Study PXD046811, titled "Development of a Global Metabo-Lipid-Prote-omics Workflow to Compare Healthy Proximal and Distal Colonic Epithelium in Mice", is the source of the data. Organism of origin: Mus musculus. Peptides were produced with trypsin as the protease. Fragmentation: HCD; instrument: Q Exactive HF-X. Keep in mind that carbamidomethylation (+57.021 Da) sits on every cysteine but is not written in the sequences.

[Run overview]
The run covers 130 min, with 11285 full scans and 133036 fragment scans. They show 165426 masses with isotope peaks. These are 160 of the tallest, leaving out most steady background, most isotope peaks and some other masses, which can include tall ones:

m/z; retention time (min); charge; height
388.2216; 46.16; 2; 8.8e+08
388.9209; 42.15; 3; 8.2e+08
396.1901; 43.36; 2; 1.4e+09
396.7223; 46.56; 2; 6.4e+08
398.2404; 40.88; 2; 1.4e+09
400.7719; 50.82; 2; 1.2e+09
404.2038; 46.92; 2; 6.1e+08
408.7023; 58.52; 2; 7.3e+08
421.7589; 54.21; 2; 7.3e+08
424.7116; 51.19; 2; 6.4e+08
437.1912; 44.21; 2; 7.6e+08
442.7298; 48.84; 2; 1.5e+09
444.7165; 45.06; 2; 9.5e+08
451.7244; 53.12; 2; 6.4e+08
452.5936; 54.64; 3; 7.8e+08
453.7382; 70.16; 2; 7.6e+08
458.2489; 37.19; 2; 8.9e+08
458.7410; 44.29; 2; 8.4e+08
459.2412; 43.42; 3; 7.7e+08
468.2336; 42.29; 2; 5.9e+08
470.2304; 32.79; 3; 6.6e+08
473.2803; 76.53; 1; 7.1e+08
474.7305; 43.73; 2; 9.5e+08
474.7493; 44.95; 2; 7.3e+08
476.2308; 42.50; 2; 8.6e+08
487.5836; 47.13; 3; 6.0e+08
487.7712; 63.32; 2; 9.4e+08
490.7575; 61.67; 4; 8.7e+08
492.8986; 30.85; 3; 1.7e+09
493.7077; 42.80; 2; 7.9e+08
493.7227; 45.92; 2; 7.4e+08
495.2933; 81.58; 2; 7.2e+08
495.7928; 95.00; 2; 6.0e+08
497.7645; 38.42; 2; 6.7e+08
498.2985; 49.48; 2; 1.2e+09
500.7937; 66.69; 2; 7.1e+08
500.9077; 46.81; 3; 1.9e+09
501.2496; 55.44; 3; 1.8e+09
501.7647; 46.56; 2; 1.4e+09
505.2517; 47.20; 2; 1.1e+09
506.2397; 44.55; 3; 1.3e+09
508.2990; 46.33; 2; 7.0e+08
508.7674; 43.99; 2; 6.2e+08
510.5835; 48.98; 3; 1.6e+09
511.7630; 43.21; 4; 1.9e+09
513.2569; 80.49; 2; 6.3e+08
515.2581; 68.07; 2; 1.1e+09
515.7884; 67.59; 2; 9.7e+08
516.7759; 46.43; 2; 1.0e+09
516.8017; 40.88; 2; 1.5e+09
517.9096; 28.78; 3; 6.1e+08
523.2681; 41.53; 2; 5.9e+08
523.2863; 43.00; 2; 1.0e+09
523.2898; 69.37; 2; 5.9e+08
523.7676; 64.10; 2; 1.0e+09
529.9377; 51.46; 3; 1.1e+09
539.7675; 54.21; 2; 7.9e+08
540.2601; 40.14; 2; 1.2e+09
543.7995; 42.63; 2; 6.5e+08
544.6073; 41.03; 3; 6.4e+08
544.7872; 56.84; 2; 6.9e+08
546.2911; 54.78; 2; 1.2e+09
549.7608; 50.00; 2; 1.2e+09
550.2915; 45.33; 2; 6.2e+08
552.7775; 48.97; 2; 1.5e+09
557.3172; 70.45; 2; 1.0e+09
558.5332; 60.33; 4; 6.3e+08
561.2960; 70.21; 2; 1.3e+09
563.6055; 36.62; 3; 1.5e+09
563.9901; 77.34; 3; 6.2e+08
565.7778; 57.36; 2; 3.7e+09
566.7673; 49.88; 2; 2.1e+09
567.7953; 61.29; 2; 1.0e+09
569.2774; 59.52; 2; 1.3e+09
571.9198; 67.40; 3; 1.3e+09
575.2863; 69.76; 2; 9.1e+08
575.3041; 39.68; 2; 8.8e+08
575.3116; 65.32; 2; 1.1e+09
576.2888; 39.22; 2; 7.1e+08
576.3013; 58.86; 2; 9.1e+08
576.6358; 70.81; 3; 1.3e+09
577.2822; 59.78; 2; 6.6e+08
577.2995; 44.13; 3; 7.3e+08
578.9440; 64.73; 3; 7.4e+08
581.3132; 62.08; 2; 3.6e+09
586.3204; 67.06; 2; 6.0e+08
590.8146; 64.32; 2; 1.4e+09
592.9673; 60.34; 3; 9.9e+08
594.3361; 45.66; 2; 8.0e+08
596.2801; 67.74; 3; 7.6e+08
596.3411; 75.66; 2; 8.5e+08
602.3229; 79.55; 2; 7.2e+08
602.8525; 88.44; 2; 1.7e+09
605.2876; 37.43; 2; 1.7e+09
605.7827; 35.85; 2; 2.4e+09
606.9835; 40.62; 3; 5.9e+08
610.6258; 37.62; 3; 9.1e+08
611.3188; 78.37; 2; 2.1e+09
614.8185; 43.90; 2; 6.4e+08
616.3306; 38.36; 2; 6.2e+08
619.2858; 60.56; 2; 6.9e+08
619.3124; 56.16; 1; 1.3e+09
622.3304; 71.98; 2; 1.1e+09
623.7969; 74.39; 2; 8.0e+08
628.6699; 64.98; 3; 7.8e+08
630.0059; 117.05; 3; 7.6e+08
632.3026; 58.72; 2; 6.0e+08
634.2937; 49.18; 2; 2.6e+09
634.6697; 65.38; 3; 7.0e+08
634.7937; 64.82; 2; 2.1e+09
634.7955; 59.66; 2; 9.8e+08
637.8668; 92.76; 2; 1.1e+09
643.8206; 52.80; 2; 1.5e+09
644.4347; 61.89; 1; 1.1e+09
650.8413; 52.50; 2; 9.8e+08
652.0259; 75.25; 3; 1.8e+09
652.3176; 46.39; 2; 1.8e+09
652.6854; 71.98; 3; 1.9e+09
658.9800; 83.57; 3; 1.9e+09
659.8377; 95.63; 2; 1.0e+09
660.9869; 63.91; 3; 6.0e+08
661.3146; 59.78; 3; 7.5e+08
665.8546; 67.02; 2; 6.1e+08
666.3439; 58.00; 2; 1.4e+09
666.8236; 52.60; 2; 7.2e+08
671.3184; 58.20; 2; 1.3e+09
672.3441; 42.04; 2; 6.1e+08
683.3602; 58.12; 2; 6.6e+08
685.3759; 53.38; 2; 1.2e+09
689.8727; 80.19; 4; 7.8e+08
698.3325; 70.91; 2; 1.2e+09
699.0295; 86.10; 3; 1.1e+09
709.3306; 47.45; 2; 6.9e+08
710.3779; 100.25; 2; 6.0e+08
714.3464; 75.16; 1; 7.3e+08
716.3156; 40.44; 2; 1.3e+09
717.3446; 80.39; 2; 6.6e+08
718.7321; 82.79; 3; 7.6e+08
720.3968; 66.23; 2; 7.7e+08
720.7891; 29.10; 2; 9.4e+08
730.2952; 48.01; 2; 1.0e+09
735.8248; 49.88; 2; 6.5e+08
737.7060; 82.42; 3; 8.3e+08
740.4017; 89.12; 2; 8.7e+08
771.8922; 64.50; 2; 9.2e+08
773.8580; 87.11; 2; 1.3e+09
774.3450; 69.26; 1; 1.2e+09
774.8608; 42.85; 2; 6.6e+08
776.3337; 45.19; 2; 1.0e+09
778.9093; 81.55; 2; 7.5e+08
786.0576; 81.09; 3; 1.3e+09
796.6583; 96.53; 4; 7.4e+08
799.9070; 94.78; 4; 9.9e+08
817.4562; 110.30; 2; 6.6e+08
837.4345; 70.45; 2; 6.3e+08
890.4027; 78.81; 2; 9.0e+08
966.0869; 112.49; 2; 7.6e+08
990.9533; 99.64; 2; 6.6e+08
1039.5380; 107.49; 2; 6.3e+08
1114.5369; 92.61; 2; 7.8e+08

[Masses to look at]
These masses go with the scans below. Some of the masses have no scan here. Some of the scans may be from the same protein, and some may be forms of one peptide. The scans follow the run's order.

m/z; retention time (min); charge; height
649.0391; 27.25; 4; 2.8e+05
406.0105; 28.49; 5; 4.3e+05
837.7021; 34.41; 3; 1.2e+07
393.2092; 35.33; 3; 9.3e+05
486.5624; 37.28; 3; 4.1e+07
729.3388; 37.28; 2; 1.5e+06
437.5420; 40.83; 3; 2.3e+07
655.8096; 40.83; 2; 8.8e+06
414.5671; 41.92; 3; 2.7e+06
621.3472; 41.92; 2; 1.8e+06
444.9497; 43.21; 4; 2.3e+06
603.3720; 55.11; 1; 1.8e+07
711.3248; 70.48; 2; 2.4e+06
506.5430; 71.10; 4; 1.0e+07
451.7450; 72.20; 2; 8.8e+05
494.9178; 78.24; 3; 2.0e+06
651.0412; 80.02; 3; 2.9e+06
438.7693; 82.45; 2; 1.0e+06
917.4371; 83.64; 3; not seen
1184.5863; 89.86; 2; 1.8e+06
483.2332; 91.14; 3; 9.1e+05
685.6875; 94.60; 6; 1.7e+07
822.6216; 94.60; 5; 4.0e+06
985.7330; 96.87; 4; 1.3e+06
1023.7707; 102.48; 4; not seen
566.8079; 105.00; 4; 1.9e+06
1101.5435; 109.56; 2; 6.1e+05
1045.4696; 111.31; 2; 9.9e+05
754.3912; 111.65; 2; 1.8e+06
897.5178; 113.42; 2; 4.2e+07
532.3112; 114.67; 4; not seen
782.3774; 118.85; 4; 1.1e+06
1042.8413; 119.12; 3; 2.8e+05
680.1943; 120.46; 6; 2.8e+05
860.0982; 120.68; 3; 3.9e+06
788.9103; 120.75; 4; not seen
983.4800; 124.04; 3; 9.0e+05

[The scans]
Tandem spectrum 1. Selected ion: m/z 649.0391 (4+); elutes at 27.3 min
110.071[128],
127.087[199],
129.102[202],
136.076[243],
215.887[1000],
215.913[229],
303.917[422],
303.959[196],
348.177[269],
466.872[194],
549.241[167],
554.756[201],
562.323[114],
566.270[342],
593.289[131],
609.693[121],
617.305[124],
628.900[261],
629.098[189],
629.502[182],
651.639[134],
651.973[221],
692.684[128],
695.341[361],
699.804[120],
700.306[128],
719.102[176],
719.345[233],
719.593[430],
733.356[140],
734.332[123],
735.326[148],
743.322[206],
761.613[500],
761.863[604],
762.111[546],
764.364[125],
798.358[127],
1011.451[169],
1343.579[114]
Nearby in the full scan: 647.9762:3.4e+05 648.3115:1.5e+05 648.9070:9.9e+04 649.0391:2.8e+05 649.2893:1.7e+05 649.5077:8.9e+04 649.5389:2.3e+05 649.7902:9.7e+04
Peak assignments: {"562.323": "y6", "764.364": "y8 +SN[Deamidated]", "1011.451": "y10 +SC", "554.756": "y11++ +P", "699.804": "b14++", "466.872": "b14+++", "743.322": "b15++ +S", "129.102": "y1-H2O", "734.332": "b15-H2O++", "110.071": "Imm-H", "700.306": "b14++ 13C"}
ID: HGPSSSHIHNTGADSPSCSN[Deamidated]GVASTK
Match probability: 0.55
Could also be: other, probability 0.45
Protein: Ran-binding protein 10 (Ranbp10, Q6VN19), if the peptide is right

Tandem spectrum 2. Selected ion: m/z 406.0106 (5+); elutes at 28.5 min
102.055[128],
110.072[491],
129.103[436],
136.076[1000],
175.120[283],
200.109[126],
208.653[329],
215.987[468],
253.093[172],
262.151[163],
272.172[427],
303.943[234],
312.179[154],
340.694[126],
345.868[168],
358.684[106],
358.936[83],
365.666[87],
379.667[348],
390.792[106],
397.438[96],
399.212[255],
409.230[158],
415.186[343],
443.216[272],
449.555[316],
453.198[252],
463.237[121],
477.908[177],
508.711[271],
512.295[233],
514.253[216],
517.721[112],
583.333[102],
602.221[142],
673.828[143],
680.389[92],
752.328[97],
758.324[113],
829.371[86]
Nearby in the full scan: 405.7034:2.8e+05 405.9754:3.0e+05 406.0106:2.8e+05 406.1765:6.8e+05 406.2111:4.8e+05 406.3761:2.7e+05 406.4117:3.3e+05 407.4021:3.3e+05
Peak assignments: {"175.120": "y1 +R", "262.151": "y2 +S", "399.212": "y3 +H", "200.109": "y3++", "512.295": "y4 +L", "583.333": "y5 +A", "680.389": "y6 +P", "340.694": "y6++", "477.908": "y13+++", "673.828": "b12++", "449.555": "b12+++", "102.055": "Imm-E", "110.072": "Imm-H"}
ID: SKELHPDRDPGNPALHSR
Match probability: 0.90
Could also be: none close
Protein: DnaJ homolog subfamily C member 4 (Dnajc4, Q9D844)

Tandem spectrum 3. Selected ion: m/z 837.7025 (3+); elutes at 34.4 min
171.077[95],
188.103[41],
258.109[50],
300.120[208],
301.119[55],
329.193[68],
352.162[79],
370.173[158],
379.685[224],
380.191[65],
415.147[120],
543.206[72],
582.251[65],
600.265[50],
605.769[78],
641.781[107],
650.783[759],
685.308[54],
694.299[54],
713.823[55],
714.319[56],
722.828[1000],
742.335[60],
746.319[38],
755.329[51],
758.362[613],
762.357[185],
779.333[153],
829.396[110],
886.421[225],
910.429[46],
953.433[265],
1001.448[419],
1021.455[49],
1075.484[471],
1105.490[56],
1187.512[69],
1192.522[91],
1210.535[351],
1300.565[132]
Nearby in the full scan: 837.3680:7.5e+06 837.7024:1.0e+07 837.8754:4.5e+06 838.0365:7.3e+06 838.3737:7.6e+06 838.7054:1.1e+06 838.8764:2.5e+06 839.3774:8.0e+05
Peak assignments: -
ID: no confident match

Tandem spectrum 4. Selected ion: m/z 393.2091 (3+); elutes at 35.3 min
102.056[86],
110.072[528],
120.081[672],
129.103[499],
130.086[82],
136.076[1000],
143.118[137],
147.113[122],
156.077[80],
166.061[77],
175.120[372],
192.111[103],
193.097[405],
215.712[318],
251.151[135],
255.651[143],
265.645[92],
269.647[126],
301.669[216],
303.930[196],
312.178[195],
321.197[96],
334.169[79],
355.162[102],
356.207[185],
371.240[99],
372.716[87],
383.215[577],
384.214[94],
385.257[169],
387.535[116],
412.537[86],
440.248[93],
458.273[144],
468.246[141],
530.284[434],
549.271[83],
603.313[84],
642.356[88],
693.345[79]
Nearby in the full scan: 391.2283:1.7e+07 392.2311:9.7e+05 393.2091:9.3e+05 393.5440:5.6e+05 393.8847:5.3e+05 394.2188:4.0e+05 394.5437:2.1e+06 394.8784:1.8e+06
Peak assignments: {"175.120": "y1 +R", "312.178": "y2 +H", "383.215": "y3 +A", "192.111": "y3++", "530.284": "y4 +F", "265.645": "y4++", "693.345": "y5 +Y", "355.162": "b3-NH3", "468.246": "b4-NH3", "387.535": "p-NH3+++", "110.072": "Imm-H", "120.081": "Imm-F", "136.076": "Imm-Y"}
ID: QKDIYFAHR
Match probability: 0.99
Could also be: none close
Protein: Sphingomyelin phosphodiesterase 2 (Smpd2, O70572)

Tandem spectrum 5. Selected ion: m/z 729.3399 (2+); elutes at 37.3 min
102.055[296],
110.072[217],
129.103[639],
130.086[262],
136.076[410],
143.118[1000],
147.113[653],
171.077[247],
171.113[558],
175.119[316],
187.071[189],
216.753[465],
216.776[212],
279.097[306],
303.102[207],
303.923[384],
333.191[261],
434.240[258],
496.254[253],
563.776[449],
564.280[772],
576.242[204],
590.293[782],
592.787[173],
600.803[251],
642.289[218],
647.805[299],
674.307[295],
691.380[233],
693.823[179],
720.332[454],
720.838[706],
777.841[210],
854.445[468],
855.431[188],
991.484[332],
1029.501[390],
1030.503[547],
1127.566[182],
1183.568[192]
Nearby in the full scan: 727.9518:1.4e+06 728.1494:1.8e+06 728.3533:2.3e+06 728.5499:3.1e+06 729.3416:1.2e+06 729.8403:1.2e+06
Peak assignments: {"147.113": "y1 +K", "333.191": "y2 +W", "434.240": "y3 +T", "691.380": "y5 +KE", "854.445": "y6 +Y", "496.254": "y7++ +H", "590.293": "y9++ +ST", "647.805": "y10++ +D", "279.097": "b2 +YD", "129.103": "y1-H2O", "130.086": "y1-NH3", "720.332": "p-H2O++", "102.055": "Imm-E", "110.072": "Imm-H", "136.076": "Imm-Y", "720.838": "p-H2O++ 13C"}
ID: YDSTHYKETWK
Match probability: 0.99
Could also be: none close
Protein: Aldo-keto reductase family 1 member A1 (Akr1a1, Q9JII6)

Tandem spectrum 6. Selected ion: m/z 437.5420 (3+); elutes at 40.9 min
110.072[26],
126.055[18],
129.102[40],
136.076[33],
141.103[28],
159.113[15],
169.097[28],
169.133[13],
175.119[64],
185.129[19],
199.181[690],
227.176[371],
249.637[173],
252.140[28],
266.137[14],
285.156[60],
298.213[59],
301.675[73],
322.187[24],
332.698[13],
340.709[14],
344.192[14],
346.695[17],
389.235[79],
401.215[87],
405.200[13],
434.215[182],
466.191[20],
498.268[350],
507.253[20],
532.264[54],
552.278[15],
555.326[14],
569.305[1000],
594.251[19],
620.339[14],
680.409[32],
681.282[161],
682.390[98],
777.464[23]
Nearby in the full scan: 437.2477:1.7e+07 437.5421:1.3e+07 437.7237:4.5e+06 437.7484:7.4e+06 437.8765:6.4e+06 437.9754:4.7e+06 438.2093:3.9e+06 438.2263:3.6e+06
Peak assignments: {"175.119": "y1 +R", "466.191": "y3 +CM", "594.251": "y4 +Q", "681.282": "y5 +S", "434.215": "b3 +YRN", "266.137": "b4++ +P", "136.076": "Imm-Y"}
ID: YRNPVSQCMR
Match probability: 0.90
Could also be: none close
Protein: TAR DNA-binding protein 43 (Tardbp, Q921F2)

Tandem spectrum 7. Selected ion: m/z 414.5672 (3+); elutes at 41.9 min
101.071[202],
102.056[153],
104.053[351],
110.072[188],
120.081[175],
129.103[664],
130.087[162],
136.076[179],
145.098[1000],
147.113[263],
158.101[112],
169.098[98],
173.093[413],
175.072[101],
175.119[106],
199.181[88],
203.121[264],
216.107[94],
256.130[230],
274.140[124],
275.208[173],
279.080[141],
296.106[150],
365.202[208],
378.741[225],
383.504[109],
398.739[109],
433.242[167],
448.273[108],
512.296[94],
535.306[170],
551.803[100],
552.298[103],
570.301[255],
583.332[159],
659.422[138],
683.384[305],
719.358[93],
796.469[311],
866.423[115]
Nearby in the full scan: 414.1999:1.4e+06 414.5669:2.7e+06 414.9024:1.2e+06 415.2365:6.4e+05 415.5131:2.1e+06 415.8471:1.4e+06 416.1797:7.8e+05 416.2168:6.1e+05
Peak assignments: {"147.113": "y1 +K", "433.242": "y4 +TGQ", "570.301": "y5 +H", "683.384": "y6 +L", "796.469": "y7 +L", "398.739": "y7++", "448.273": "y8++ +V", "535.306": "y10++ +SS", "173.093": "b2 +TA", "129.103": "y1-H2O", "130.087": "y1-NH3", "145.098": "a2", "175.072": "int(SS)", "256.130": "int(SSV-H2O)", "274.140": "int(SSV)", "101.071": "Imm-Q", "110.072": "Imm-H"}
ID: TASSVLLHTGQK
Match probability: 0.99
Could also be: none close
Protein: Aldo-keto reductase family 1 member A1 (Akr1a1, Q9JII6)

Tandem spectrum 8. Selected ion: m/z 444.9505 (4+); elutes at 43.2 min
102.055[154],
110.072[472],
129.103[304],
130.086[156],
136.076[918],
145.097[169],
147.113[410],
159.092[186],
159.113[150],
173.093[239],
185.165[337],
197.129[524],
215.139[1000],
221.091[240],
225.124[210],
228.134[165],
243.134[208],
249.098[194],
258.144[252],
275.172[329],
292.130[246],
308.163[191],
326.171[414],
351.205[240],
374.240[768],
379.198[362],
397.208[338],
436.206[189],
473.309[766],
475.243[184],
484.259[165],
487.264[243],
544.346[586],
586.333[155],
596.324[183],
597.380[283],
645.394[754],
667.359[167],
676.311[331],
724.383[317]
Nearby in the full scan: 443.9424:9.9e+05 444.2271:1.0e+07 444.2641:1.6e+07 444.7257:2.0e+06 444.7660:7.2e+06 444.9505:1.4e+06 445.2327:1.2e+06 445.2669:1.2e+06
Peak assignments: {"475.243": "y4", "102.055": "a1", "110.072": "Imm-H", "159.092": "Imm-W"}
ID: ESHIWQCHSHGWGR
Match probability: 0.60
Could also be: other, probability 0.40
Protein: Scavenger receptor cysteine-rich type 1 protein M130 (Cd163, Q2VLH6), if the peptide is right
Looks chimeric with: ELTAVVQK, charge 2, m/z 444.26; its peaks: y1 147.113, b2 243.134, y2 275.172, y3 374.240, y4 473.309, y5 544.346, y6 645.394

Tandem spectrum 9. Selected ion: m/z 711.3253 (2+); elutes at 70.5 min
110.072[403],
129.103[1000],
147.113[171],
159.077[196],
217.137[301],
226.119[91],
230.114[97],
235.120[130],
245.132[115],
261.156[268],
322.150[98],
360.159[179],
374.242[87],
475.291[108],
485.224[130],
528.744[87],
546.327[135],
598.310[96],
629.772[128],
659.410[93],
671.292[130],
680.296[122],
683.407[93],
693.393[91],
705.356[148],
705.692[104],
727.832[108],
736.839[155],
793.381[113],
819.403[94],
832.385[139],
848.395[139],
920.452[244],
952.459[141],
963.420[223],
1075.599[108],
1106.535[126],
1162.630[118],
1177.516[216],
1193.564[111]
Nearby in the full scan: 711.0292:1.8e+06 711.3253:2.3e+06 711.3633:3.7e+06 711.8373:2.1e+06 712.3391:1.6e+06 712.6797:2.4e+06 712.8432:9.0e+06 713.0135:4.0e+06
Peak assignments: {"848.395": "y7", "963.420": "y8 +D", "1177.516": "y10 +DV", "245.132": "b2 +ML", "360.159": "b3 +D", "217.137": "a2"}
ID: MLDVDGNEMIER
Match probability: 0.90
Could also be: none close
Protein: Calcium uptake protein 2, mitochondrial (Micu2, Q8CD10)
Looks chimeric with: KVCIDSEHSSDTLLATLNK, charge 3, m/z 711.03; its peaks: y1 147.113, y2 261.156, y3 374.242, y4 475.291, y5 546.327, y6 659.410, b7 832.385, y10 1075.599, y11 1162.630

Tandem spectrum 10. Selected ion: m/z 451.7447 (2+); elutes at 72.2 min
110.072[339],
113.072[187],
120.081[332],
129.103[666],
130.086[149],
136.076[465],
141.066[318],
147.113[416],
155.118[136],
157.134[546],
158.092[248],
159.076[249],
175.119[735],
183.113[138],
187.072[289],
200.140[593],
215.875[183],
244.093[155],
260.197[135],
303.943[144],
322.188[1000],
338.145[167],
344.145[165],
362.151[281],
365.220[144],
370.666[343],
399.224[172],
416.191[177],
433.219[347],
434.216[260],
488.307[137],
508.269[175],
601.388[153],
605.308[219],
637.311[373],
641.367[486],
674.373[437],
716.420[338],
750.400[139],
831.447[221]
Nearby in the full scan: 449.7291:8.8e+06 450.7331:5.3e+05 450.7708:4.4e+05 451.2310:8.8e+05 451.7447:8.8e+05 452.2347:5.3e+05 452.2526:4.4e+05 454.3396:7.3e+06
Peak assignments: {"147.113": "y1 +K", "260.197": "y2 +L", "488.307": "y4 +DL", "601.388": "y5 +L", "716.420": "y6 +D", "831.447": "y7 +D", "187.072": "b2 +AD", "129.103": "y1-H2O", "130.086": "y1-NH3", "159.076": "a2"}
ID: ADDLDLLK
Match probability: 0.70
Could also be: ADDILDLK, probability 0.30
More than one peptide fits the precursor and some of the fragments.
Protein: Scavenger receptor cysteine-rich type 1 protein M130 (Cd163, Q2VLH6), if the peptide is right

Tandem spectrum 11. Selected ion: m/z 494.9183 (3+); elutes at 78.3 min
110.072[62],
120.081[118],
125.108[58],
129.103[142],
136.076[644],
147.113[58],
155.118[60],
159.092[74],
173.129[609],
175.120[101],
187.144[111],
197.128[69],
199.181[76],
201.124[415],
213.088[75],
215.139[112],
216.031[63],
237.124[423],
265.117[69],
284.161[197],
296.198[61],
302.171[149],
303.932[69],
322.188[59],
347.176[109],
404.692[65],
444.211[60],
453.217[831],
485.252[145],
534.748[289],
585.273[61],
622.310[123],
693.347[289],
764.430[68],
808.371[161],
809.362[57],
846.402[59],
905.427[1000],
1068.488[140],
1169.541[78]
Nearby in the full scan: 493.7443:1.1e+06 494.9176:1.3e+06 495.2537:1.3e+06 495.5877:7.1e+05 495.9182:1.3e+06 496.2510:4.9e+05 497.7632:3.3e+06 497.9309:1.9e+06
Peak assignments: {"175.120": "y1 +R", "322.188": "y2 +F", "485.252": "y3 +Y", "622.310": "y4 +H", "693.347": "y5 +A", "347.176": "y5++", "808.371": "y6 +D", "404.692": "y6++", "905.427": "y7 +P", "453.217": "y7++", "1068.488": "y8 +Y", "534.748": "y8++", "1169.541": "y9 +T", "585.273": "y9++", "201.124": "b2 +LS", "444.211": "y7-H2O++", "296.198": "b3-H2O", "173.129": "a2", "187.144": "int(LT-CO)", "197.128": "int(LT-H2O)", "213.088": "int(PD)", "215.139": "int(LT)", "237.124": "int(TY-CO)", "265.117": "int(TY)", "284.161": "int(SLT-H2O)", "302.171": "int(SLT)", "110.072": "Imm-H", "120.081": "Imm-F", "136.076": "Imm-Y"}
ID: LSLTYPDAHYFR
Match probability: 0.99
Could also be: none close
Protein: Sphingomyelin phosphodiesterase 2 (Smpd2, O70572)

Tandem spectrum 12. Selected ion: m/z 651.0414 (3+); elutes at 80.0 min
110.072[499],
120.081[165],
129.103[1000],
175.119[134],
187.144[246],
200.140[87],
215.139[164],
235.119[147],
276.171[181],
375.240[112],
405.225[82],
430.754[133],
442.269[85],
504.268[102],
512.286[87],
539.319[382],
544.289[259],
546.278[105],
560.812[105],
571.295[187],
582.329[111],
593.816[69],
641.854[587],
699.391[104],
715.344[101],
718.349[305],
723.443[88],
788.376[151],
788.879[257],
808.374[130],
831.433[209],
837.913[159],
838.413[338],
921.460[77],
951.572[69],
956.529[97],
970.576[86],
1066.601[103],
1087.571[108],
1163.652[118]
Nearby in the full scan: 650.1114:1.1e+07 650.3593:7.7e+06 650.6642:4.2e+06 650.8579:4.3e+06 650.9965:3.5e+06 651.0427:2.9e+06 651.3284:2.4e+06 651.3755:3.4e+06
Peak assignments: {"442.269": "y4", "539.319": "y5 +P", "200.140": "b2 +KA", "723.443": "b7", "430.754": "b8++ +H", "512.286": "b9++ +Y", "593.816": "b10++ +Y", "129.103": "y1-H2O", "641.854": "b11-NH3++", "110.072": "Imm-H"}
ID: KADVIPVHYYLIPPPTK
Match probability: 0.90
Could also be: none close
Protein: a variant or close relative of Tripeptidyl-peptidase 2 (Tpp2, Q64514)
Looks chimeric with: FKVFANGQHLFDFSHR, charge 3, m/z 650.67; its peaks: y1 175.119, b2 276.171, b3 375.240, y4 546.278, y6 808.374, y7 921.460

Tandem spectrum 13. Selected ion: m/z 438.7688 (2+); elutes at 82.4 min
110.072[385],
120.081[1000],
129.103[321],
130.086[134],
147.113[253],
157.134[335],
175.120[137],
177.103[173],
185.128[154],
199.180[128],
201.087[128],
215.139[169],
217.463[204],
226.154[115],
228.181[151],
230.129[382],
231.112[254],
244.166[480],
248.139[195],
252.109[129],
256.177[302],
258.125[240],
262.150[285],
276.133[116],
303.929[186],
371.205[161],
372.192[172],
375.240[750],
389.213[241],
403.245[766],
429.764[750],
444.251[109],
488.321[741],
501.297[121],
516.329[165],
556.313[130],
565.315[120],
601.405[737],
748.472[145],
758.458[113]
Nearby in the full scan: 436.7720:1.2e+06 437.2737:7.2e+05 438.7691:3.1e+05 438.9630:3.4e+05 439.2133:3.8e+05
Peak assignments: {"175.120": "y1 +R", "262.150": "y2 +S", "375.240": "y3 +L", "488.321": "y4 +L", "601.405": "y5 +L", "748.472": "y6 +F", "276.133": "b2 +QF", "389.213": "b3 +L", "258.125": "b2-H2O", "371.205": "b3-H2O", "372.192": "b3-NH3", "248.139": "a2", "429.764": "p-H2O++", "120.081": "Imm-F"}
ID: QFLLLSR
Match probability: 0.99
Could also be: none close
Protein: E3 ubiquitin-protein ligase HECTD3 (Hectd3, Q3U487)

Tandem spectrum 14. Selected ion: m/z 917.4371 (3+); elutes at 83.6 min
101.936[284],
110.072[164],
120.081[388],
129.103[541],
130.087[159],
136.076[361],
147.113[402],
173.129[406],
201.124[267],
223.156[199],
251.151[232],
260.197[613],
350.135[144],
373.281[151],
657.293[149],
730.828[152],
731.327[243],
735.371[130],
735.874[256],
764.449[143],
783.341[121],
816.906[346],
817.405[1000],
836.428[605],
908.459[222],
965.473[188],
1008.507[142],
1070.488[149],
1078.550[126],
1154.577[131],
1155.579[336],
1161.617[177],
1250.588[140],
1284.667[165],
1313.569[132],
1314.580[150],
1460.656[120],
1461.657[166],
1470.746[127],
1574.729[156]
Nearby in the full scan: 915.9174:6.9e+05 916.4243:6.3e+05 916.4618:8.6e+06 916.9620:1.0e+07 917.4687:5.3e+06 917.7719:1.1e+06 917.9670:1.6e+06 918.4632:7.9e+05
Peak assignments: {"147.113": "y1 +K", "1161.617": "y12", "817.405": "y16++", "1250.588": "y24++", "251.151": "b2 +HI", "783.341": "b7", "129.103": "y1-H2O", "130.087": "y1-NH3", "223.156": "a2", "110.072": "Imm-H", "136.076": "Imm-Y"}
ID: HIDCASVYGNETEIGEALKESVGSGK
Match probability: 0.60
Could also be: other, probability 0.40
Protein: Aldo-keto reductase family 1 member A1 (Akr1a1, Q9JII6), if the peptide is right

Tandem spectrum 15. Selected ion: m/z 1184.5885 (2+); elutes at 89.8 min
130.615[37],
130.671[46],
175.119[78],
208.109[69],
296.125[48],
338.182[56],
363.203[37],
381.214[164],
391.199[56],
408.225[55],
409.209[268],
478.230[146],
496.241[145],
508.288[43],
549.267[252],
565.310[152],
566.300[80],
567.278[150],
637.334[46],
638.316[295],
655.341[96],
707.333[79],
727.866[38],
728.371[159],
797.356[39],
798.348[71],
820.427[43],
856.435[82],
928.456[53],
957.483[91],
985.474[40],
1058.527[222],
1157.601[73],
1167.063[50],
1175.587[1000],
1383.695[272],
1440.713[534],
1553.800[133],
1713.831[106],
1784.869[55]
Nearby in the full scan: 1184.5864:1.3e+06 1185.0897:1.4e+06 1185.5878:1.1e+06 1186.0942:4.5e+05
Peak assignments: {"175.119": "y1 +R", "338.182": "y2 +Y", "508.288": "y4 +GL", "565.310": "y5 +G", "728.371": "y6 +Y", "856.435": "y7 +Q", "957.483": "y8 +T", "1058.527": "y9 +T", "1157.601": "y10 +V", "1383.695": "y12 +PE", "1440.713": "y13 +G", "1553.800": "y14 +L", "1713.831": "y15 +C", "1784.869": "y16 +A", "655.341": "b7", "928.456": "b9 +CL", "985.474": "b10 +G", "208.109": "b2-H2O", "296.125": "b3-NH3", "408.225": "b4-H2O", "409.209": "b4-NH3", "496.241": "b5-NH3", "566.300": "b6-H2O", "567.278": "b6-NH3", "637.334": "b7-H2O", "638.316": "b7-NH3", "797.356": "b8-H2O", "798.348": "b8-NH3", "1175.587": "p-H2O++", "391.199": "int(YGGL)"}
ID: QPSLSAACLGPEVTTQYGGLYR
Match probability: 0.99
Could also be: none close
Protein: Acylamino-acid-releasing enzyme (Apeh, Q8R146)

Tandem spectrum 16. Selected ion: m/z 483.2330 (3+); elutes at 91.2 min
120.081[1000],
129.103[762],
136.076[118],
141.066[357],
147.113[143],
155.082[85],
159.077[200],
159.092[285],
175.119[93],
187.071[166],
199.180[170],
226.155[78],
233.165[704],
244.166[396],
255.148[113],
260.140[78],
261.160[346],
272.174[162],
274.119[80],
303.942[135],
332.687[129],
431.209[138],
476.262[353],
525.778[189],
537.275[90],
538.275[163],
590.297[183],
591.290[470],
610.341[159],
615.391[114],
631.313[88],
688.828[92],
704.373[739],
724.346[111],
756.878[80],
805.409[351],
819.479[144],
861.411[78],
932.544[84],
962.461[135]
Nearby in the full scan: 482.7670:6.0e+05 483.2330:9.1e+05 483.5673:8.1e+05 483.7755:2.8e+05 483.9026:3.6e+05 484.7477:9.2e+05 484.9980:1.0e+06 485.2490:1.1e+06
Peak assignments: {"147.113": "y1 +K", "244.166": "y2 +P", "861.411": "y6", "431.209": "y6++", "962.461": "y7 +T", "538.275": "y8++ +L", "631.313": "y9++ +W", "688.828": "y10++ +D", "187.071": "b2 +AD", "724.346": "b6", "129.103": "y1-H2O", "226.155": "y2-H2O", "159.077": "a2", "136.076": "Imm-Y", "159.092": "Imm-W"}
ID: ADWLTHYWMPK
Match probability: 0.99
Could also be: none close
Protein: Asparagine synthetase [glutamine-hydrolyzing] (Asns, Q61024)

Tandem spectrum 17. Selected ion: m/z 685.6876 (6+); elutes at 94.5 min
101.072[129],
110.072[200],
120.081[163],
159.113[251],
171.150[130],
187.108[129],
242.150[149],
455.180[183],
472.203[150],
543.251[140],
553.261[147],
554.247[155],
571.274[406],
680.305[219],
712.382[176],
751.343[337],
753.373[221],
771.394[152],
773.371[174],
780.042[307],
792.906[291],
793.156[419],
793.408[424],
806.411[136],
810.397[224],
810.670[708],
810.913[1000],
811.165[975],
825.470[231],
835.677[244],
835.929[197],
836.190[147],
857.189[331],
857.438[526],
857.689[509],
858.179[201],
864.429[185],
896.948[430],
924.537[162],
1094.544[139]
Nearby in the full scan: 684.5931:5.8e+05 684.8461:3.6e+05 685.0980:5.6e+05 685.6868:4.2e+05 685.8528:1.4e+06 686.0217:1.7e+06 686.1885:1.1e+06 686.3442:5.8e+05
Peak assignments: {"543.251": "y4", "680.305": "y5 +H", "751.343": "y6 +A", "864.429": "y7 +I", "896.948": "y15++", "773.371": "y19+++", "242.150": "b2 +QI", "472.203": "b4 +DD", "571.274": "b5 +V", "771.394": "b7 +LS", "455.180": "b4-NH3", "553.261": "b5-H2O", "554.247": "b5-NH3", "753.373": "b7-H2O", "101.072": "a1", "110.072": "Imm-H"}
ID: QIDDVLSVASVRPAVLQVECHPYLAQNELIAHCHAR
Match probability: 0.90
Could also be: none close
Protein: Aldo-keto reductase family 1 member A1 (Akr1a1, Q9JII6)

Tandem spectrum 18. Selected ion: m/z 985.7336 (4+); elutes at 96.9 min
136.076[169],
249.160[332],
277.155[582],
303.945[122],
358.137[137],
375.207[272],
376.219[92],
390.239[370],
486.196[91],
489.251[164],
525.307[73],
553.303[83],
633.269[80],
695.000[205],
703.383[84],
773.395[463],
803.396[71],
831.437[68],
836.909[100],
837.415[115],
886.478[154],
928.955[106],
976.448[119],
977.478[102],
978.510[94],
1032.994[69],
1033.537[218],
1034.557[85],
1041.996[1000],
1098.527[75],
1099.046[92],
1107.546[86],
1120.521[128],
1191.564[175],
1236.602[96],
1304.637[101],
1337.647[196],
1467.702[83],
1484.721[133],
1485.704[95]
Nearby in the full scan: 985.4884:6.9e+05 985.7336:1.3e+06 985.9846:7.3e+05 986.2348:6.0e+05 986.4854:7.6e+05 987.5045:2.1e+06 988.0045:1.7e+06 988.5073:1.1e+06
Peak assignments: {"376.219": "y4", "773.395": "y7 +PHY", "886.478": "y8 +L", "1033.537": "y9 +F", "1041.996": "y19++", "695.000": "y19+++", "1098.527": "y20++ +L", "1191.564": "y22++ +DA", "277.155": "b2 +IY", "390.239": "b3 +I", "553.303": "b4 +Y", "836.909": "b14++", "1120.521": "b20-NH3++", "249.160": "a2", "525.307": "a4", "136.076": "Imm-Y", "837.415": "b14++ 13C"}
ID: IYIYPDKLGYETTDALPESSTCSSTLFLPHYASAK picked at isotope +1
Match probability: 0.90
Could also be: none close
Protein: E3 ubiquitin-protein ligase HECTD3 (Hectd3, Q3U487)

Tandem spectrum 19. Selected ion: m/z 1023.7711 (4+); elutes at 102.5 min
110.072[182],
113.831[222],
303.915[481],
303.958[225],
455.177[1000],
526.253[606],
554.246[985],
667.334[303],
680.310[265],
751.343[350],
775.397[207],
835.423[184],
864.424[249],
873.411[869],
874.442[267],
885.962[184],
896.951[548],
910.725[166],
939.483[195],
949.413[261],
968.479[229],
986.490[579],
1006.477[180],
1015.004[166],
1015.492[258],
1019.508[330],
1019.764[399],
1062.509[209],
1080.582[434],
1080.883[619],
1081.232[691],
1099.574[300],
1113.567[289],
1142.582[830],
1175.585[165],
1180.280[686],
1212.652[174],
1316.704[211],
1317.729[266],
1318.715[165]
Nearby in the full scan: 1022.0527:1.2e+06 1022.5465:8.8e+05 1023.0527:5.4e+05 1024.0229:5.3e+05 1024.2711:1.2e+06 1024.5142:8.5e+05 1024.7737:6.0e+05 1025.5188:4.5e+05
Compared with scan 17, this peptide measures about 17.03 Da lighter. The peaks in common include that scan's y5, y6, y7 and y15++. Moved by the same mass: that scan's b4 to 455.177, b5 to 554.246.
Peak assignments: {"680.310": "y5", "751.343": "y6 +A", "864.424": "y7 +I", "896.951": "y15++", "1113.567": "y29+++", "1142.582": "y30+++ +S", "1180.280": "y31+++ +L", "455.177": "b4", "554.246": "b5 +V", "667.334": "b6 +L", "835.423": "b8-H2O", "526.253": "a5", "1019.508": "p-NH3++++", "110.072": "Imm-H", "1019.764": "p-NH3++++ 13C"}
ID: [Gln->pyro-Glu]-QIDDVLSVASVRPAVLQVECHPYLAQNELIAHCHAR
Match probability: 0.60
Could also be: other, probability 0.40
Protein: Aldo-keto reductase family 1 member A1 (Akr1a1, Q9JII6), if the peptide is right

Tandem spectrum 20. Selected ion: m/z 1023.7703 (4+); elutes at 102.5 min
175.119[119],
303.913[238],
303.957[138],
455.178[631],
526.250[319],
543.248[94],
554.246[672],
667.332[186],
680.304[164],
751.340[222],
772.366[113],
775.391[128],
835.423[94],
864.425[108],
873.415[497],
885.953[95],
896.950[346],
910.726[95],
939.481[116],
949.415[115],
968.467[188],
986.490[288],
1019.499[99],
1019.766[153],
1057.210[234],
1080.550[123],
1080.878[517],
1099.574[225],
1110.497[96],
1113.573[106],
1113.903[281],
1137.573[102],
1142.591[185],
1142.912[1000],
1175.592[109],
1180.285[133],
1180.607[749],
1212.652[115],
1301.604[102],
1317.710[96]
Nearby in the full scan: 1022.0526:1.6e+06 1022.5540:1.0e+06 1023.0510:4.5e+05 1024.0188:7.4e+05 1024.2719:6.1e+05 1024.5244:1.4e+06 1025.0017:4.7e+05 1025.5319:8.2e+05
Relative to scan 17, the neutral mass is about 17.03 Da lighter. The peaks in common include that scan's y4, y5, y6, y7 and y15++. Moved by the same mass: that scan's b4 to 455.178, b5 to 554.246.
Peak assignments: {"175.119": "y1 +R", "543.248": "y4 +CHA", "680.304": "y5 +H", "751.340": "y6 +A", "864.425": "y7 +I", "896.950": "y15++", "1080.550": "y28+++", "1113.573": "y29+++ +V", "1142.591": "y30+++ +S", "1180.285": "y31+++ +L", "455.178": "b4", "554.246": "b5 +V", "667.332": "b6 +L", "835.423": "b8-H2O", "526.250": "a5", "1113.903": "y29+++ 13C"}
ID: [Gln->pyro-Glu]-QIDDVLSVASVRPAVLQVECHPYLAQNELIAHCHAR
Match probability: 0.90
Could also be: none close
Protein: Aldo-keto reductase family 1 member A1 (Akr1a1, Q9JII6)

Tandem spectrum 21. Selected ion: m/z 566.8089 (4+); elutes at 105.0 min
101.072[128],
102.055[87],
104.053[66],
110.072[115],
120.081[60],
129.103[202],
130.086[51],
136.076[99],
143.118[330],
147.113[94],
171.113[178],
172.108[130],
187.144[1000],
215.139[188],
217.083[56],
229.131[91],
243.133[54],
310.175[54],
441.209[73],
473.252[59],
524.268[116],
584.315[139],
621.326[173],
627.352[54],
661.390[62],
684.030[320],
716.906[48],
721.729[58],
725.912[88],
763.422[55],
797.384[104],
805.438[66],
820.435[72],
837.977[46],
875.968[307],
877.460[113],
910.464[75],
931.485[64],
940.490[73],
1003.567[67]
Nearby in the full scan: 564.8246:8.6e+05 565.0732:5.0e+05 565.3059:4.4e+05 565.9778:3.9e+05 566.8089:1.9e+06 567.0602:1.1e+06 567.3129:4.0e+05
Peak assignments: {"147.113": "y1 +K", "310.175": "y2 +Y", "797.384": "y6", "910.464": "y7 +I", "524.268": "y8++ +H", "875.968": "y14++", "584.315": "y14+++", "940.490": "y15++ +E", "684.030": "y17+++ +GI", "721.729": "y18+++ +L", "215.139": "b2 +TL", "129.103": "y1-H2O", "130.086": "y1-NH3", "931.485": "y15-H2O++", "725.912": "b13-NH3++", "187.144": "a2", "143.118": "int(LG-CO)", "171.113": "int(LG)", "243.133": "int(IE)", "101.072": "Imm-Q", "102.055": "Imm-E", "104.053": "Imm-M", "110.072": "Imm-H", "136.076": "Imm-Y"}
ID: TLGIEPEKLVHHILQDMYK
Match probability: 0.99
Could also be: none close
Protein: THUMP domain-containing protein 1 (Thumpd1, Q99J36)

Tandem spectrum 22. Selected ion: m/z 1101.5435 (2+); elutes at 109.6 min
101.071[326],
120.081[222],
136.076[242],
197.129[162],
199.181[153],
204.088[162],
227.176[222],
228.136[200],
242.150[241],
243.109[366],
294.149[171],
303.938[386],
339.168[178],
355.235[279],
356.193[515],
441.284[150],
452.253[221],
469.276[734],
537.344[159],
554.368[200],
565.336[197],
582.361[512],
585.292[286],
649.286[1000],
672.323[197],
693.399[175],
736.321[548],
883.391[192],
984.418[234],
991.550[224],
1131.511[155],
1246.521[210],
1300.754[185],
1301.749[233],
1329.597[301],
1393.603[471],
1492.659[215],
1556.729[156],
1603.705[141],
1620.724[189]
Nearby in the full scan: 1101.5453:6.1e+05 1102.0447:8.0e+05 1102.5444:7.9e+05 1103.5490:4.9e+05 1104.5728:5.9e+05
Peak assignments: {"294.149": "y2 +M[Oxidation]K", "649.286": "y5 +PEE", "736.321": "y6 +S", "883.391": "y7 +F", "984.418": "y8 +T", "1131.511": "y9 +F", "1246.521": "y10 +D", "1393.603": "y11 +F", "1492.659": "y12 +V", "1620.724": "y13 +Q", "227.176": "b2 +IL", "355.235": "b3 +Q", "469.276": "b4 +N", "582.361": "b5 +I", "585.292": "y5-CH4SO", "672.323": "y6-CH4SO", "1329.597": "y11-CH4SO", "1556.729": "y13-CH4SO", "1603.705": "y13-NH3", "452.253": "b4-NH3", "565.336": "b5-NH3", "693.399": "b6-NH3", "199.181": "a2", "441.284": "a4", "554.368": "a5", "228.136": "int(NI)", "242.150": "int(LQ)", "243.109": "int(QN)", "356.193": "int(LQN)", "101.071": "Imm-Q", "120.081": "Imm-F"}
ID: ILQNIQVFDFTFSPEEM[Oxidation]K
Match probability: 0.99
Could also be: none close
Protein: Aldo-keto reductase family 1 member A1 (Akr1a1, Q9JII6)

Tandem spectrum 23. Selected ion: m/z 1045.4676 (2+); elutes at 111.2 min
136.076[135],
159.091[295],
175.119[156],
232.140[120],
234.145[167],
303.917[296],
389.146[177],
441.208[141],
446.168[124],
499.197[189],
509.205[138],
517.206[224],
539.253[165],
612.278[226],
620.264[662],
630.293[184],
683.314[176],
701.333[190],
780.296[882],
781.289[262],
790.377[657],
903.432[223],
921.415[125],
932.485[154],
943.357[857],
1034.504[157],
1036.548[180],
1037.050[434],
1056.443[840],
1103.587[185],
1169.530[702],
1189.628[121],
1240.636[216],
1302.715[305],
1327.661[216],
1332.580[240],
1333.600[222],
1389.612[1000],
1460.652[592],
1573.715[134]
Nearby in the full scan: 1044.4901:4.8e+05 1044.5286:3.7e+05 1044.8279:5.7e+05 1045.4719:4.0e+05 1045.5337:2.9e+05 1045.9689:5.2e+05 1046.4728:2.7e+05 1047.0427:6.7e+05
Peak assignments: {"175.119": "y1 +R", "232.140": "y2 +G", "620.264": "y5 +PCM", "780.296": "y6 +C", "943.357": "y7 +Y", "1056.443": "y8 +L", "1169.530": "y9 +L", "1332.580": "y10 +Y", "1389.612": "y11 +G", "1460.652": "y12 +A", "1573.715": "y13 +L", "517.206": "b5", "630.293": "b6 +L", "701.333": "b7 +A", "921.415": "b9 +GY", "1034.504": "b10 +L", "499.197": "b5-H2O", "612.278": "b6-H2O", "683.314": "b7-H2O", "389.146": "int(SWD)", "446.168": "int(GSWD)", "136.076": "Imm-Y", "159.091": "Imm-W"}
ID: AGSWDLAGYLLYCPCMGR
Match probability: 0.99
Could also be: none close
Protein: GDP-fucose protein O-fucosyltransferase 1 (Pofut1, Q91ZW2)

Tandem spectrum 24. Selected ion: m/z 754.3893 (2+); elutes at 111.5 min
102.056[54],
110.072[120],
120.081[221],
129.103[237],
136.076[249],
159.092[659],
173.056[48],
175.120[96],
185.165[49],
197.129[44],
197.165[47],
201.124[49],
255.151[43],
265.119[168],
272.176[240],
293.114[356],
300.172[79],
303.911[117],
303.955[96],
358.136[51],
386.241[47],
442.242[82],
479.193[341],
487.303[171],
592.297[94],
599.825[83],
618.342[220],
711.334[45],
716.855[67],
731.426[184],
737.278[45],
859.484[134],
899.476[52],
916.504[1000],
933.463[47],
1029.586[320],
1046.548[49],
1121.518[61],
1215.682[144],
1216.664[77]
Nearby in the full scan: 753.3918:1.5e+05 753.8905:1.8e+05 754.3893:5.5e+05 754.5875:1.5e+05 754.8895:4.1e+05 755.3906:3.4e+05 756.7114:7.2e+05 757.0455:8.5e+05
Peak assignments: {"175.120": "y1 +R", "487.303": "y5", "618.342": "y6 +M", "731.426": "y7 +L", "859.484": "y8 +Q", "916.504": "y9 +G", "1029.586": "y10 +I", "1215.682": "y11 +W", "293.114": "b2 +YE", "479.193": "b3 +W", "899.476": "y9-NH3", "599.825": "y11-NH3++", "265.119": "a2", "272.176": "int(WI-CO)", "300.172": "int(WI)", "102.056": "Imm-E", "136.076": "Imm-Y", "159.092": "Imm-W"}
ID: YEWIGQLMGAALR
Match probability: 0.99
Could also be: none close
Protein: E3 ubiquitin-protein ligase HECTD3 (Hectd3, Q3U487)

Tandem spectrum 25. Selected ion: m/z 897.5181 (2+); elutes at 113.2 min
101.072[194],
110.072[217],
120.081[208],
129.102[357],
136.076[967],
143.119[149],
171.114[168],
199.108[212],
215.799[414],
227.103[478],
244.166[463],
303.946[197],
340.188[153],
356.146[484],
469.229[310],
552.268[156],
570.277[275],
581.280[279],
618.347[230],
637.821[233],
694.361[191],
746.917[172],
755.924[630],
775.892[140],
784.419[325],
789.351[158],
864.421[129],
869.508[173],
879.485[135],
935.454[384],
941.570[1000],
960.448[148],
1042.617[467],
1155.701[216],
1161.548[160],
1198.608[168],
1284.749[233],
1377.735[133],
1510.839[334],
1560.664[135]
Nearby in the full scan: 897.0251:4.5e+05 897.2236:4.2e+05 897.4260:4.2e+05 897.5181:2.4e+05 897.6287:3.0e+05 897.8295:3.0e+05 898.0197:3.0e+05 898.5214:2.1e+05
Peak assignments: {"618.347": "y5", "941.570": "y8 +PLI", "1042.617": "y9 +T", "1155.701": "y10 +L", "1284.749": "y11 +E", "1510.839": "y13 +PE", "755.924": "y13++", "171.114": "b2 +GL", "129.102": "y1-H2O", "746.917": "y13-H2O++", "143.119": "a2", "340.188": "int(LPE)", "356.146": "int(PEE)", "469.229": "int(LPEE)", "570.277": "int(PEELT)", "101.072": "Imm-Q"}
ID: GLLPEELTPLILETQK
Match probability: 0.90
Could also be: none close
Protein: Electron transfer flavoprotein subunit alpha, mitochondrial (Etfa, Q99LC5)

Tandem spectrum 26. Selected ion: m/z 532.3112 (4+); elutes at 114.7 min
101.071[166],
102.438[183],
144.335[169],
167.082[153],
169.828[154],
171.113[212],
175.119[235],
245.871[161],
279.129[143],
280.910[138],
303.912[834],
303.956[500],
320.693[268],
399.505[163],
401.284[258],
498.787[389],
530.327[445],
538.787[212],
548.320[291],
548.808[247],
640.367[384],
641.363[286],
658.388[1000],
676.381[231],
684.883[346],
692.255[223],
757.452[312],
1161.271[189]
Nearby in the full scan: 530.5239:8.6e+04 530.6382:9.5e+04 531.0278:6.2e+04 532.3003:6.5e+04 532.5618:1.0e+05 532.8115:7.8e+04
Peak assignments: {"175.119": "y1 +R", "401.284": "y3 +LL", "530.327": "y4 +E", "658.388": "y5 +Q", "757.452": "y6 +V", "498.787": "b9++", "548.320": "b10++ +V", "684.883": "b13++ +TTA", "640.367": "y5-H2O", "641.363": "y5-NH3", "320.693": "y5-H2O++", "676.381": "b13-NH3++", "171.113": "int(AV)", "101.071": "Imm-Q"}
ID: FRKDPPLAAVTTAVQELLR picked at isotope +1
Match probability: 0.90
Could also be: none close
Protein: Superkiller complex protein 2 (Skic2, Q6NZR5)

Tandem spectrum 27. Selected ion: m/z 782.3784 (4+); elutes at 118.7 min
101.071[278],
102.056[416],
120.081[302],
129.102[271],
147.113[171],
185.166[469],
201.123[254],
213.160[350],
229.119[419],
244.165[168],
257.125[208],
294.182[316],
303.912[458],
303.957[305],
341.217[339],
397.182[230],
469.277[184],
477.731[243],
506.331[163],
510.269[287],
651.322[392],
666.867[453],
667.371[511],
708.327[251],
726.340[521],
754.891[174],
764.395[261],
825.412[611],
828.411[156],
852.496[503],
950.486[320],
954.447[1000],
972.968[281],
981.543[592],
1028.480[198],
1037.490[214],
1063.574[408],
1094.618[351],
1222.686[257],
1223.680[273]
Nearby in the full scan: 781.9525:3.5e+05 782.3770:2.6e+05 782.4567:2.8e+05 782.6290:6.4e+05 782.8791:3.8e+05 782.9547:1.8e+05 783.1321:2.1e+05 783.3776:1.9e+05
Peak assignments: {"651.322": "y6", "764.395": "y7 +L", "950.486": "y8 +W", "1063.574": "y9 +L", "754.891": "y13++", "828.411": "y14++ +F", "972.968": "y17++ +SDS", "1037.490": "y18++ +E", "397.182": "b4", "510.269": "b5 +L", "726.340": "b7 +SE", "825.412": "b8 +V", "954.447": "b9 +E", "477.731": "b9++", "1028.480": "y18-H2O++", "708.327": "b7-H2O", "201.123": "int(LS)", "229.119": "int(EV)", "102.056": "Imm-E", "120.081": "Imm-F"}
ID: STHALSEVEVESDSFMNTVLWLHTHLGS
Match probability: 0.90
Could also be: none close
Protein: Acylamino-acid-releasing enzyme (Apeh, Q8R146)
Looks chimeric with: VIQQLEGAFALVFK, charge 2, m/z 781.95; its peaks: y1 147.113, b2 213.160, y2 294.182, b3 341.217, b4 469.277, y4 506.331, y8 852.496, y9 981.543, y11 1222.686

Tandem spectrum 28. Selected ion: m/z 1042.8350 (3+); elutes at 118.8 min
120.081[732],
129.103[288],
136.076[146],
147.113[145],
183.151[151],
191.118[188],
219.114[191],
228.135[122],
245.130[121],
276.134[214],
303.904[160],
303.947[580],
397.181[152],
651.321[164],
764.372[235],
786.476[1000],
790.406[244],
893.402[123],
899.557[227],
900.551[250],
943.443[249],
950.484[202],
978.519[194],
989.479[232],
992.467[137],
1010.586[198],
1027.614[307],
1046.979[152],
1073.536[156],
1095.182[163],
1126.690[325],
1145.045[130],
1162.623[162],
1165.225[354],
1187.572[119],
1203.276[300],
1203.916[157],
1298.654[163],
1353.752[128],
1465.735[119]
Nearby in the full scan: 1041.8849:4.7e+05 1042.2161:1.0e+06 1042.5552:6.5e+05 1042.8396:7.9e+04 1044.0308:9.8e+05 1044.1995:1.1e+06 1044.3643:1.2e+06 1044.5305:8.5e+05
Same neutral mass as scan 27, in a different charge state and at about the same time. The peaks in common include that scan's b4, y6 and y8.
Peak assignments: {"651.321": "y6", "950.484": "y8 +WL", "1162.623": "y10 +VL", "397.181": "b4", "120.081": "Imm-F"}
ID: STHALSEVEVESDSFMNTVLWLHTHLGS
Match probability: 0.60
Could also be: other, probability 0.40
Protein: Acylamino-acid-releasing enzyme (Apeh, Q8R146), if the peptide is right

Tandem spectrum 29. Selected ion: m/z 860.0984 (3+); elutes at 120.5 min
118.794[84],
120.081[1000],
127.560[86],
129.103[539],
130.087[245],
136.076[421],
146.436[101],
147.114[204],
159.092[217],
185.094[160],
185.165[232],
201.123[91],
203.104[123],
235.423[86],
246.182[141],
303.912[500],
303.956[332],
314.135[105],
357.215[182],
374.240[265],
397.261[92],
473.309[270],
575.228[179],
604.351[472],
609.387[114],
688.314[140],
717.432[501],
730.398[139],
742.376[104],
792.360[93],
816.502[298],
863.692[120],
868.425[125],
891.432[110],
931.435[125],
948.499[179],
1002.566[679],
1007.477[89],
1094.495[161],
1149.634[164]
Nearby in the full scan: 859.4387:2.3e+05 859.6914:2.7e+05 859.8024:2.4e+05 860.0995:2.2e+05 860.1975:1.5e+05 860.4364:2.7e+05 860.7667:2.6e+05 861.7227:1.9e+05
Peak assignments: {"147.114": "y1 +K", "246.182": "y2 +V", "374.240": "y3 +Q", "473.309": "y4 +V", "604.351": "y5 +M", "717.432": "y6 +L", "816.502": "y7 +V", "1002.566": "y9 +GE", "1149.634": "y10 +F", "203.104": "b2 +TT", "575.228": "b5 +EQD", "688.314": "b6 +L", "931.435": "b8 +KD", "1094.495": "b9 +Y", "129.103": "y1-H2O", "130.087": "y1-NH3", "357.215": "y3-NH3", "185.094": "b2-H2O", "314.135": "b3-H2O", "120.081": "Imm-F", "136.076": "Imm-Y"}
ID: TTEQDLKDYFSTFGEVLMVQVK
Match probability: 0.99
Could also be: none close
Protein: TAR DNA-binding protein 43 (Tardbp, Q921F2)

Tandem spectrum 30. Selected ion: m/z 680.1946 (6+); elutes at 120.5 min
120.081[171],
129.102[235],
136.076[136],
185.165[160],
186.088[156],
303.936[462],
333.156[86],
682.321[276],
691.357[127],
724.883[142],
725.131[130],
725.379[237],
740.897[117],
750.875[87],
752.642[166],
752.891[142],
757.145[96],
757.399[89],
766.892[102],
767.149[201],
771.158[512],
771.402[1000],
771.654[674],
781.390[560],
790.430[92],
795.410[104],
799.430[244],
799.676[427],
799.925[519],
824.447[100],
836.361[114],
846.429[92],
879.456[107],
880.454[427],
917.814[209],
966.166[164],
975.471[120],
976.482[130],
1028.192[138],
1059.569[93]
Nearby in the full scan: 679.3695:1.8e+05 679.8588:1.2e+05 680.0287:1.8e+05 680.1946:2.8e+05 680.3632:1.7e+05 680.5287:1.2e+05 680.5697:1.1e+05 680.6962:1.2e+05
Peak assignments: -
ID: no confident match

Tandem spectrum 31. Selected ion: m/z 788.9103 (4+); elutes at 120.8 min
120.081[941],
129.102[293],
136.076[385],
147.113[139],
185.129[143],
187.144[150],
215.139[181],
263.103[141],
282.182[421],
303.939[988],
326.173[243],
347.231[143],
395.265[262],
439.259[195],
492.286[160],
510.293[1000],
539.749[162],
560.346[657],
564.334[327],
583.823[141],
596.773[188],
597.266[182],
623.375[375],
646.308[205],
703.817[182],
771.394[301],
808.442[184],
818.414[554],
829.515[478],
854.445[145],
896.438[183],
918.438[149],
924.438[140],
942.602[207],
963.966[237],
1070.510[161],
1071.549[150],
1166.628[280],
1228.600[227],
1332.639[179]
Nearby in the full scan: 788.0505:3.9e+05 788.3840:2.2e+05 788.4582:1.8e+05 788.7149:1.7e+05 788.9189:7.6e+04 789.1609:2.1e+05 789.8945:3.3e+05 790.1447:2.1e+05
Peak assignments: {"147.113": "y1 +K", "347.231": "y3 +TV", "829.515": "y8", "942.602": "y9 +L", "539.749": "b9++", "596.773": "b10++ +N", "646.308": "b11++ +V", "703.817": "b12++ +D", "129.102": "y1-H2O", "215.139": "y4-NH3++", "564.334": "y11-NH3++", "120.081": "Imm-F"}
ID: MSHHVWTAQNVDPASFLSTTLGNVLVTVK
Match probability: 0.90
Could also be: none close
Protein: Exocyst complex component 1 (Exoc1, Q8R3S6)

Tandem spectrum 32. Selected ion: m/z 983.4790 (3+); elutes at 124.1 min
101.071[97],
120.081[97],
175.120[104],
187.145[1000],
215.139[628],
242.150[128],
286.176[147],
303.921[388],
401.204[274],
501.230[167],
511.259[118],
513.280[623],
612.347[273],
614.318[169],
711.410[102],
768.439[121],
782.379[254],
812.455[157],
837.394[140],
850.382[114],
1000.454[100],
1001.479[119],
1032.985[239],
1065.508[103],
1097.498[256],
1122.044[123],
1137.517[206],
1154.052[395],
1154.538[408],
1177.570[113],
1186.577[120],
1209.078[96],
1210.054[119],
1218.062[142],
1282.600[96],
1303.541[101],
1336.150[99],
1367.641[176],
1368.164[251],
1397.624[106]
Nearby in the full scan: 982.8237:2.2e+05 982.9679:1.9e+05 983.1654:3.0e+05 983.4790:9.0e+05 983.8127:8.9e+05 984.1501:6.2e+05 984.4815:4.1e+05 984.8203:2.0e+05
Peak assignments: {"175.120": "y1 +R", "782.379": "y6", "1000.454": "y7 +W[Dioxidation]", "1137.517": "y8 +H", "1397.624": "y10 +LM[Oxidation]", "837.394": "y12++ +LY", "1032.985": "y15++ +YLD", "1097.498": "y16++ +E", "1154.052": "y17++ +L", "1218.062": "y18++ +Q", "1367.641": "y21++ +ADL", "215.139": "b2 +TL", "286.176": "b3 +A", "401.204": "b4 +D", "1065.508": "y16-CH4SO++", "1122.044": "y17-CH4SO++", "1209.078": "y18-H2O++", "187.145": "a2", "242.150": "int(LQ)", "101.071": "Imm-Q", "120.081": "Imm-F"}
ID: TLADLQLEYLDLYLM[Oxidation]HW[Dioxidation]PYAFER
Match probability: 0.90
Could also be: none close
Protein: Aldo-keto reductase family 1 member A1 (Akr1a1, Q9JII6)

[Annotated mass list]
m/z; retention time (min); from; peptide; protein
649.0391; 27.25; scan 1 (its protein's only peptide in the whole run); HGPSSSHIHNTGADSPSCSN[Deamidated]GVASTK (uncertain); Ranbp10, if the peptide is right (rests on one peptide)
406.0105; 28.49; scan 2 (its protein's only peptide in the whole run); SKELHPDRDPGNPALHSR; Dnajc4 (rests on one peptide)
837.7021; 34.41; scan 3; unknown; -
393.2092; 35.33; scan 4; QKDIYFAHR; Smpd2
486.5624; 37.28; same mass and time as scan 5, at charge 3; YDSTHYKETWK; Akr1a1
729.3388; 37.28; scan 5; YDSTHYKETWK; Akr1a1
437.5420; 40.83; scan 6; YRNPVSQCMR; Tardbp
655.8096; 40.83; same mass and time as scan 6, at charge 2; YRNPVSQCMR; Tardbp
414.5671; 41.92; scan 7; TASSVLLHTGQK; Akr1a1
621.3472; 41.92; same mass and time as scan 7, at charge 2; TASSVLLHTGQK; Akr1a1
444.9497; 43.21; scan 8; ESHIWQCHSHGWGR (uncertain); Cd163, if the peptide is right
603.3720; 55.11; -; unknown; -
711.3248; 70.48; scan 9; MLDVDGNEMIER; Micu2
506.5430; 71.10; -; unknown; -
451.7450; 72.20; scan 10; ADDLDLLK (uncertain); Cd163, if the peptide is right
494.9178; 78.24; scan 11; LSLTYPDAHYFR; Smpd2
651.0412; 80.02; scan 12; KADVIPVHYYLIPPPTK; a variant or close relative of Tpp2
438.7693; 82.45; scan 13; QFLLLSR; Hectd3
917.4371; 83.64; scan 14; HIDCASVYGNETEIGEALKESVGSGK (uncertain); Akr1a1, if the peptide is right
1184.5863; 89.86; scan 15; QPSLSAACLGPEVTTQYGGLYR; Apeh
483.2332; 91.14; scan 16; ADWLTHYWMPK; Asns
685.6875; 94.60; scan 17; QIDDVLSVASVRPAVLQVECHPYLAQNELIAHCHAR; Akr1a1
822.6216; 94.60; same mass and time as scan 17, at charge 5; QIDDVLSVASVRPAVLQVECHPYLAQNELIAHCHAR; Akr1a1
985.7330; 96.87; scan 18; IYIYPDKLGYETTDALPESSTCSSTLFLPHYASAK picked at isotope +1; Hectd3
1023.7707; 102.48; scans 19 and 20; [Gln->pyro-Glu]-QIDDVLSVASVRPAVLQVECHPYLAQNELIAHCHAR; Akr1a1
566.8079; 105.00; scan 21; TLGIEPEKLVHHILQDMYK; Thumpd1
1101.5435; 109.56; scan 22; ILQNIQVFDFTFSPEEM[Oxidation]K; Akr1a1
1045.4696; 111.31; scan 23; AGSWDLAGYLLYCPCMGR; Pofut1
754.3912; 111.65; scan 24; YEWIGQLMGAALR; Hectd3
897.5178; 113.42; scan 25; GLLPEELTPLILETQK; Etfa
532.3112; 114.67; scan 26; FRKDPPLAAVTTAVQELLR picked at isotope +1; Skic2
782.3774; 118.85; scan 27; STHALSEVEVESDSFMNTVLWLHTHLGS; Apeh
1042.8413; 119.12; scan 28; STHALSEVEVESDSFMNTVLWLHTHLGS (uncertain); Apeh, if the peptide is right
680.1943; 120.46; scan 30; unknown; -
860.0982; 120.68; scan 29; TTEQDLKDYFSTFGEVLMVQVK; Tardbp
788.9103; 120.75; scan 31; MSHHVWTAQNVDPASFLSTTLGNVLVTVK; Exoc1
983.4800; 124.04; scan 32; TLADLQLEYLDLYLM[Oxidation]HW[Dioxidation]PYAFER; Akr1a1

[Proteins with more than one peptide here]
- Scans 4 and 11: 2 peptides of Sphingomyelin phosphodiesterase 2 (Smpd2, O70572). These scans cover residues 63-74 and 144-152 of its 419 residues.
- Scans 5, 7, 17, 20, 22 and 32: 5 peptides of Aldo-keto reductase family 1 member A1 (Akr1a1, Q9JII6). These scans cover residues 2-13, 98-120, 135-145, 168-203 and 270-287 of its 325 residues. Scans 14 and 19 may belong here too.
- Scans 6 and 29: 2 peptides of TAR DNA-binding protein 43 (Tardbp, Q921F2). These scans cover residues 43-52 and 115-136 of its 414 residues.
- Scans 13, 18 and 24: 3 peptides of E3 ubiquitin-protein ligase HECTD3 (Hectd3, Q3U487). These scans cover residues 444-450, 598-610 and 802-836 of its 861 residues.
- Scans 15 and 27: 2 peptides of Acylamino-acid-releasing enzyme (Apeh, Q8R146). These scans cover residues 23-44 and 705-732 of its 732 residues. Scan 28 may belong here too.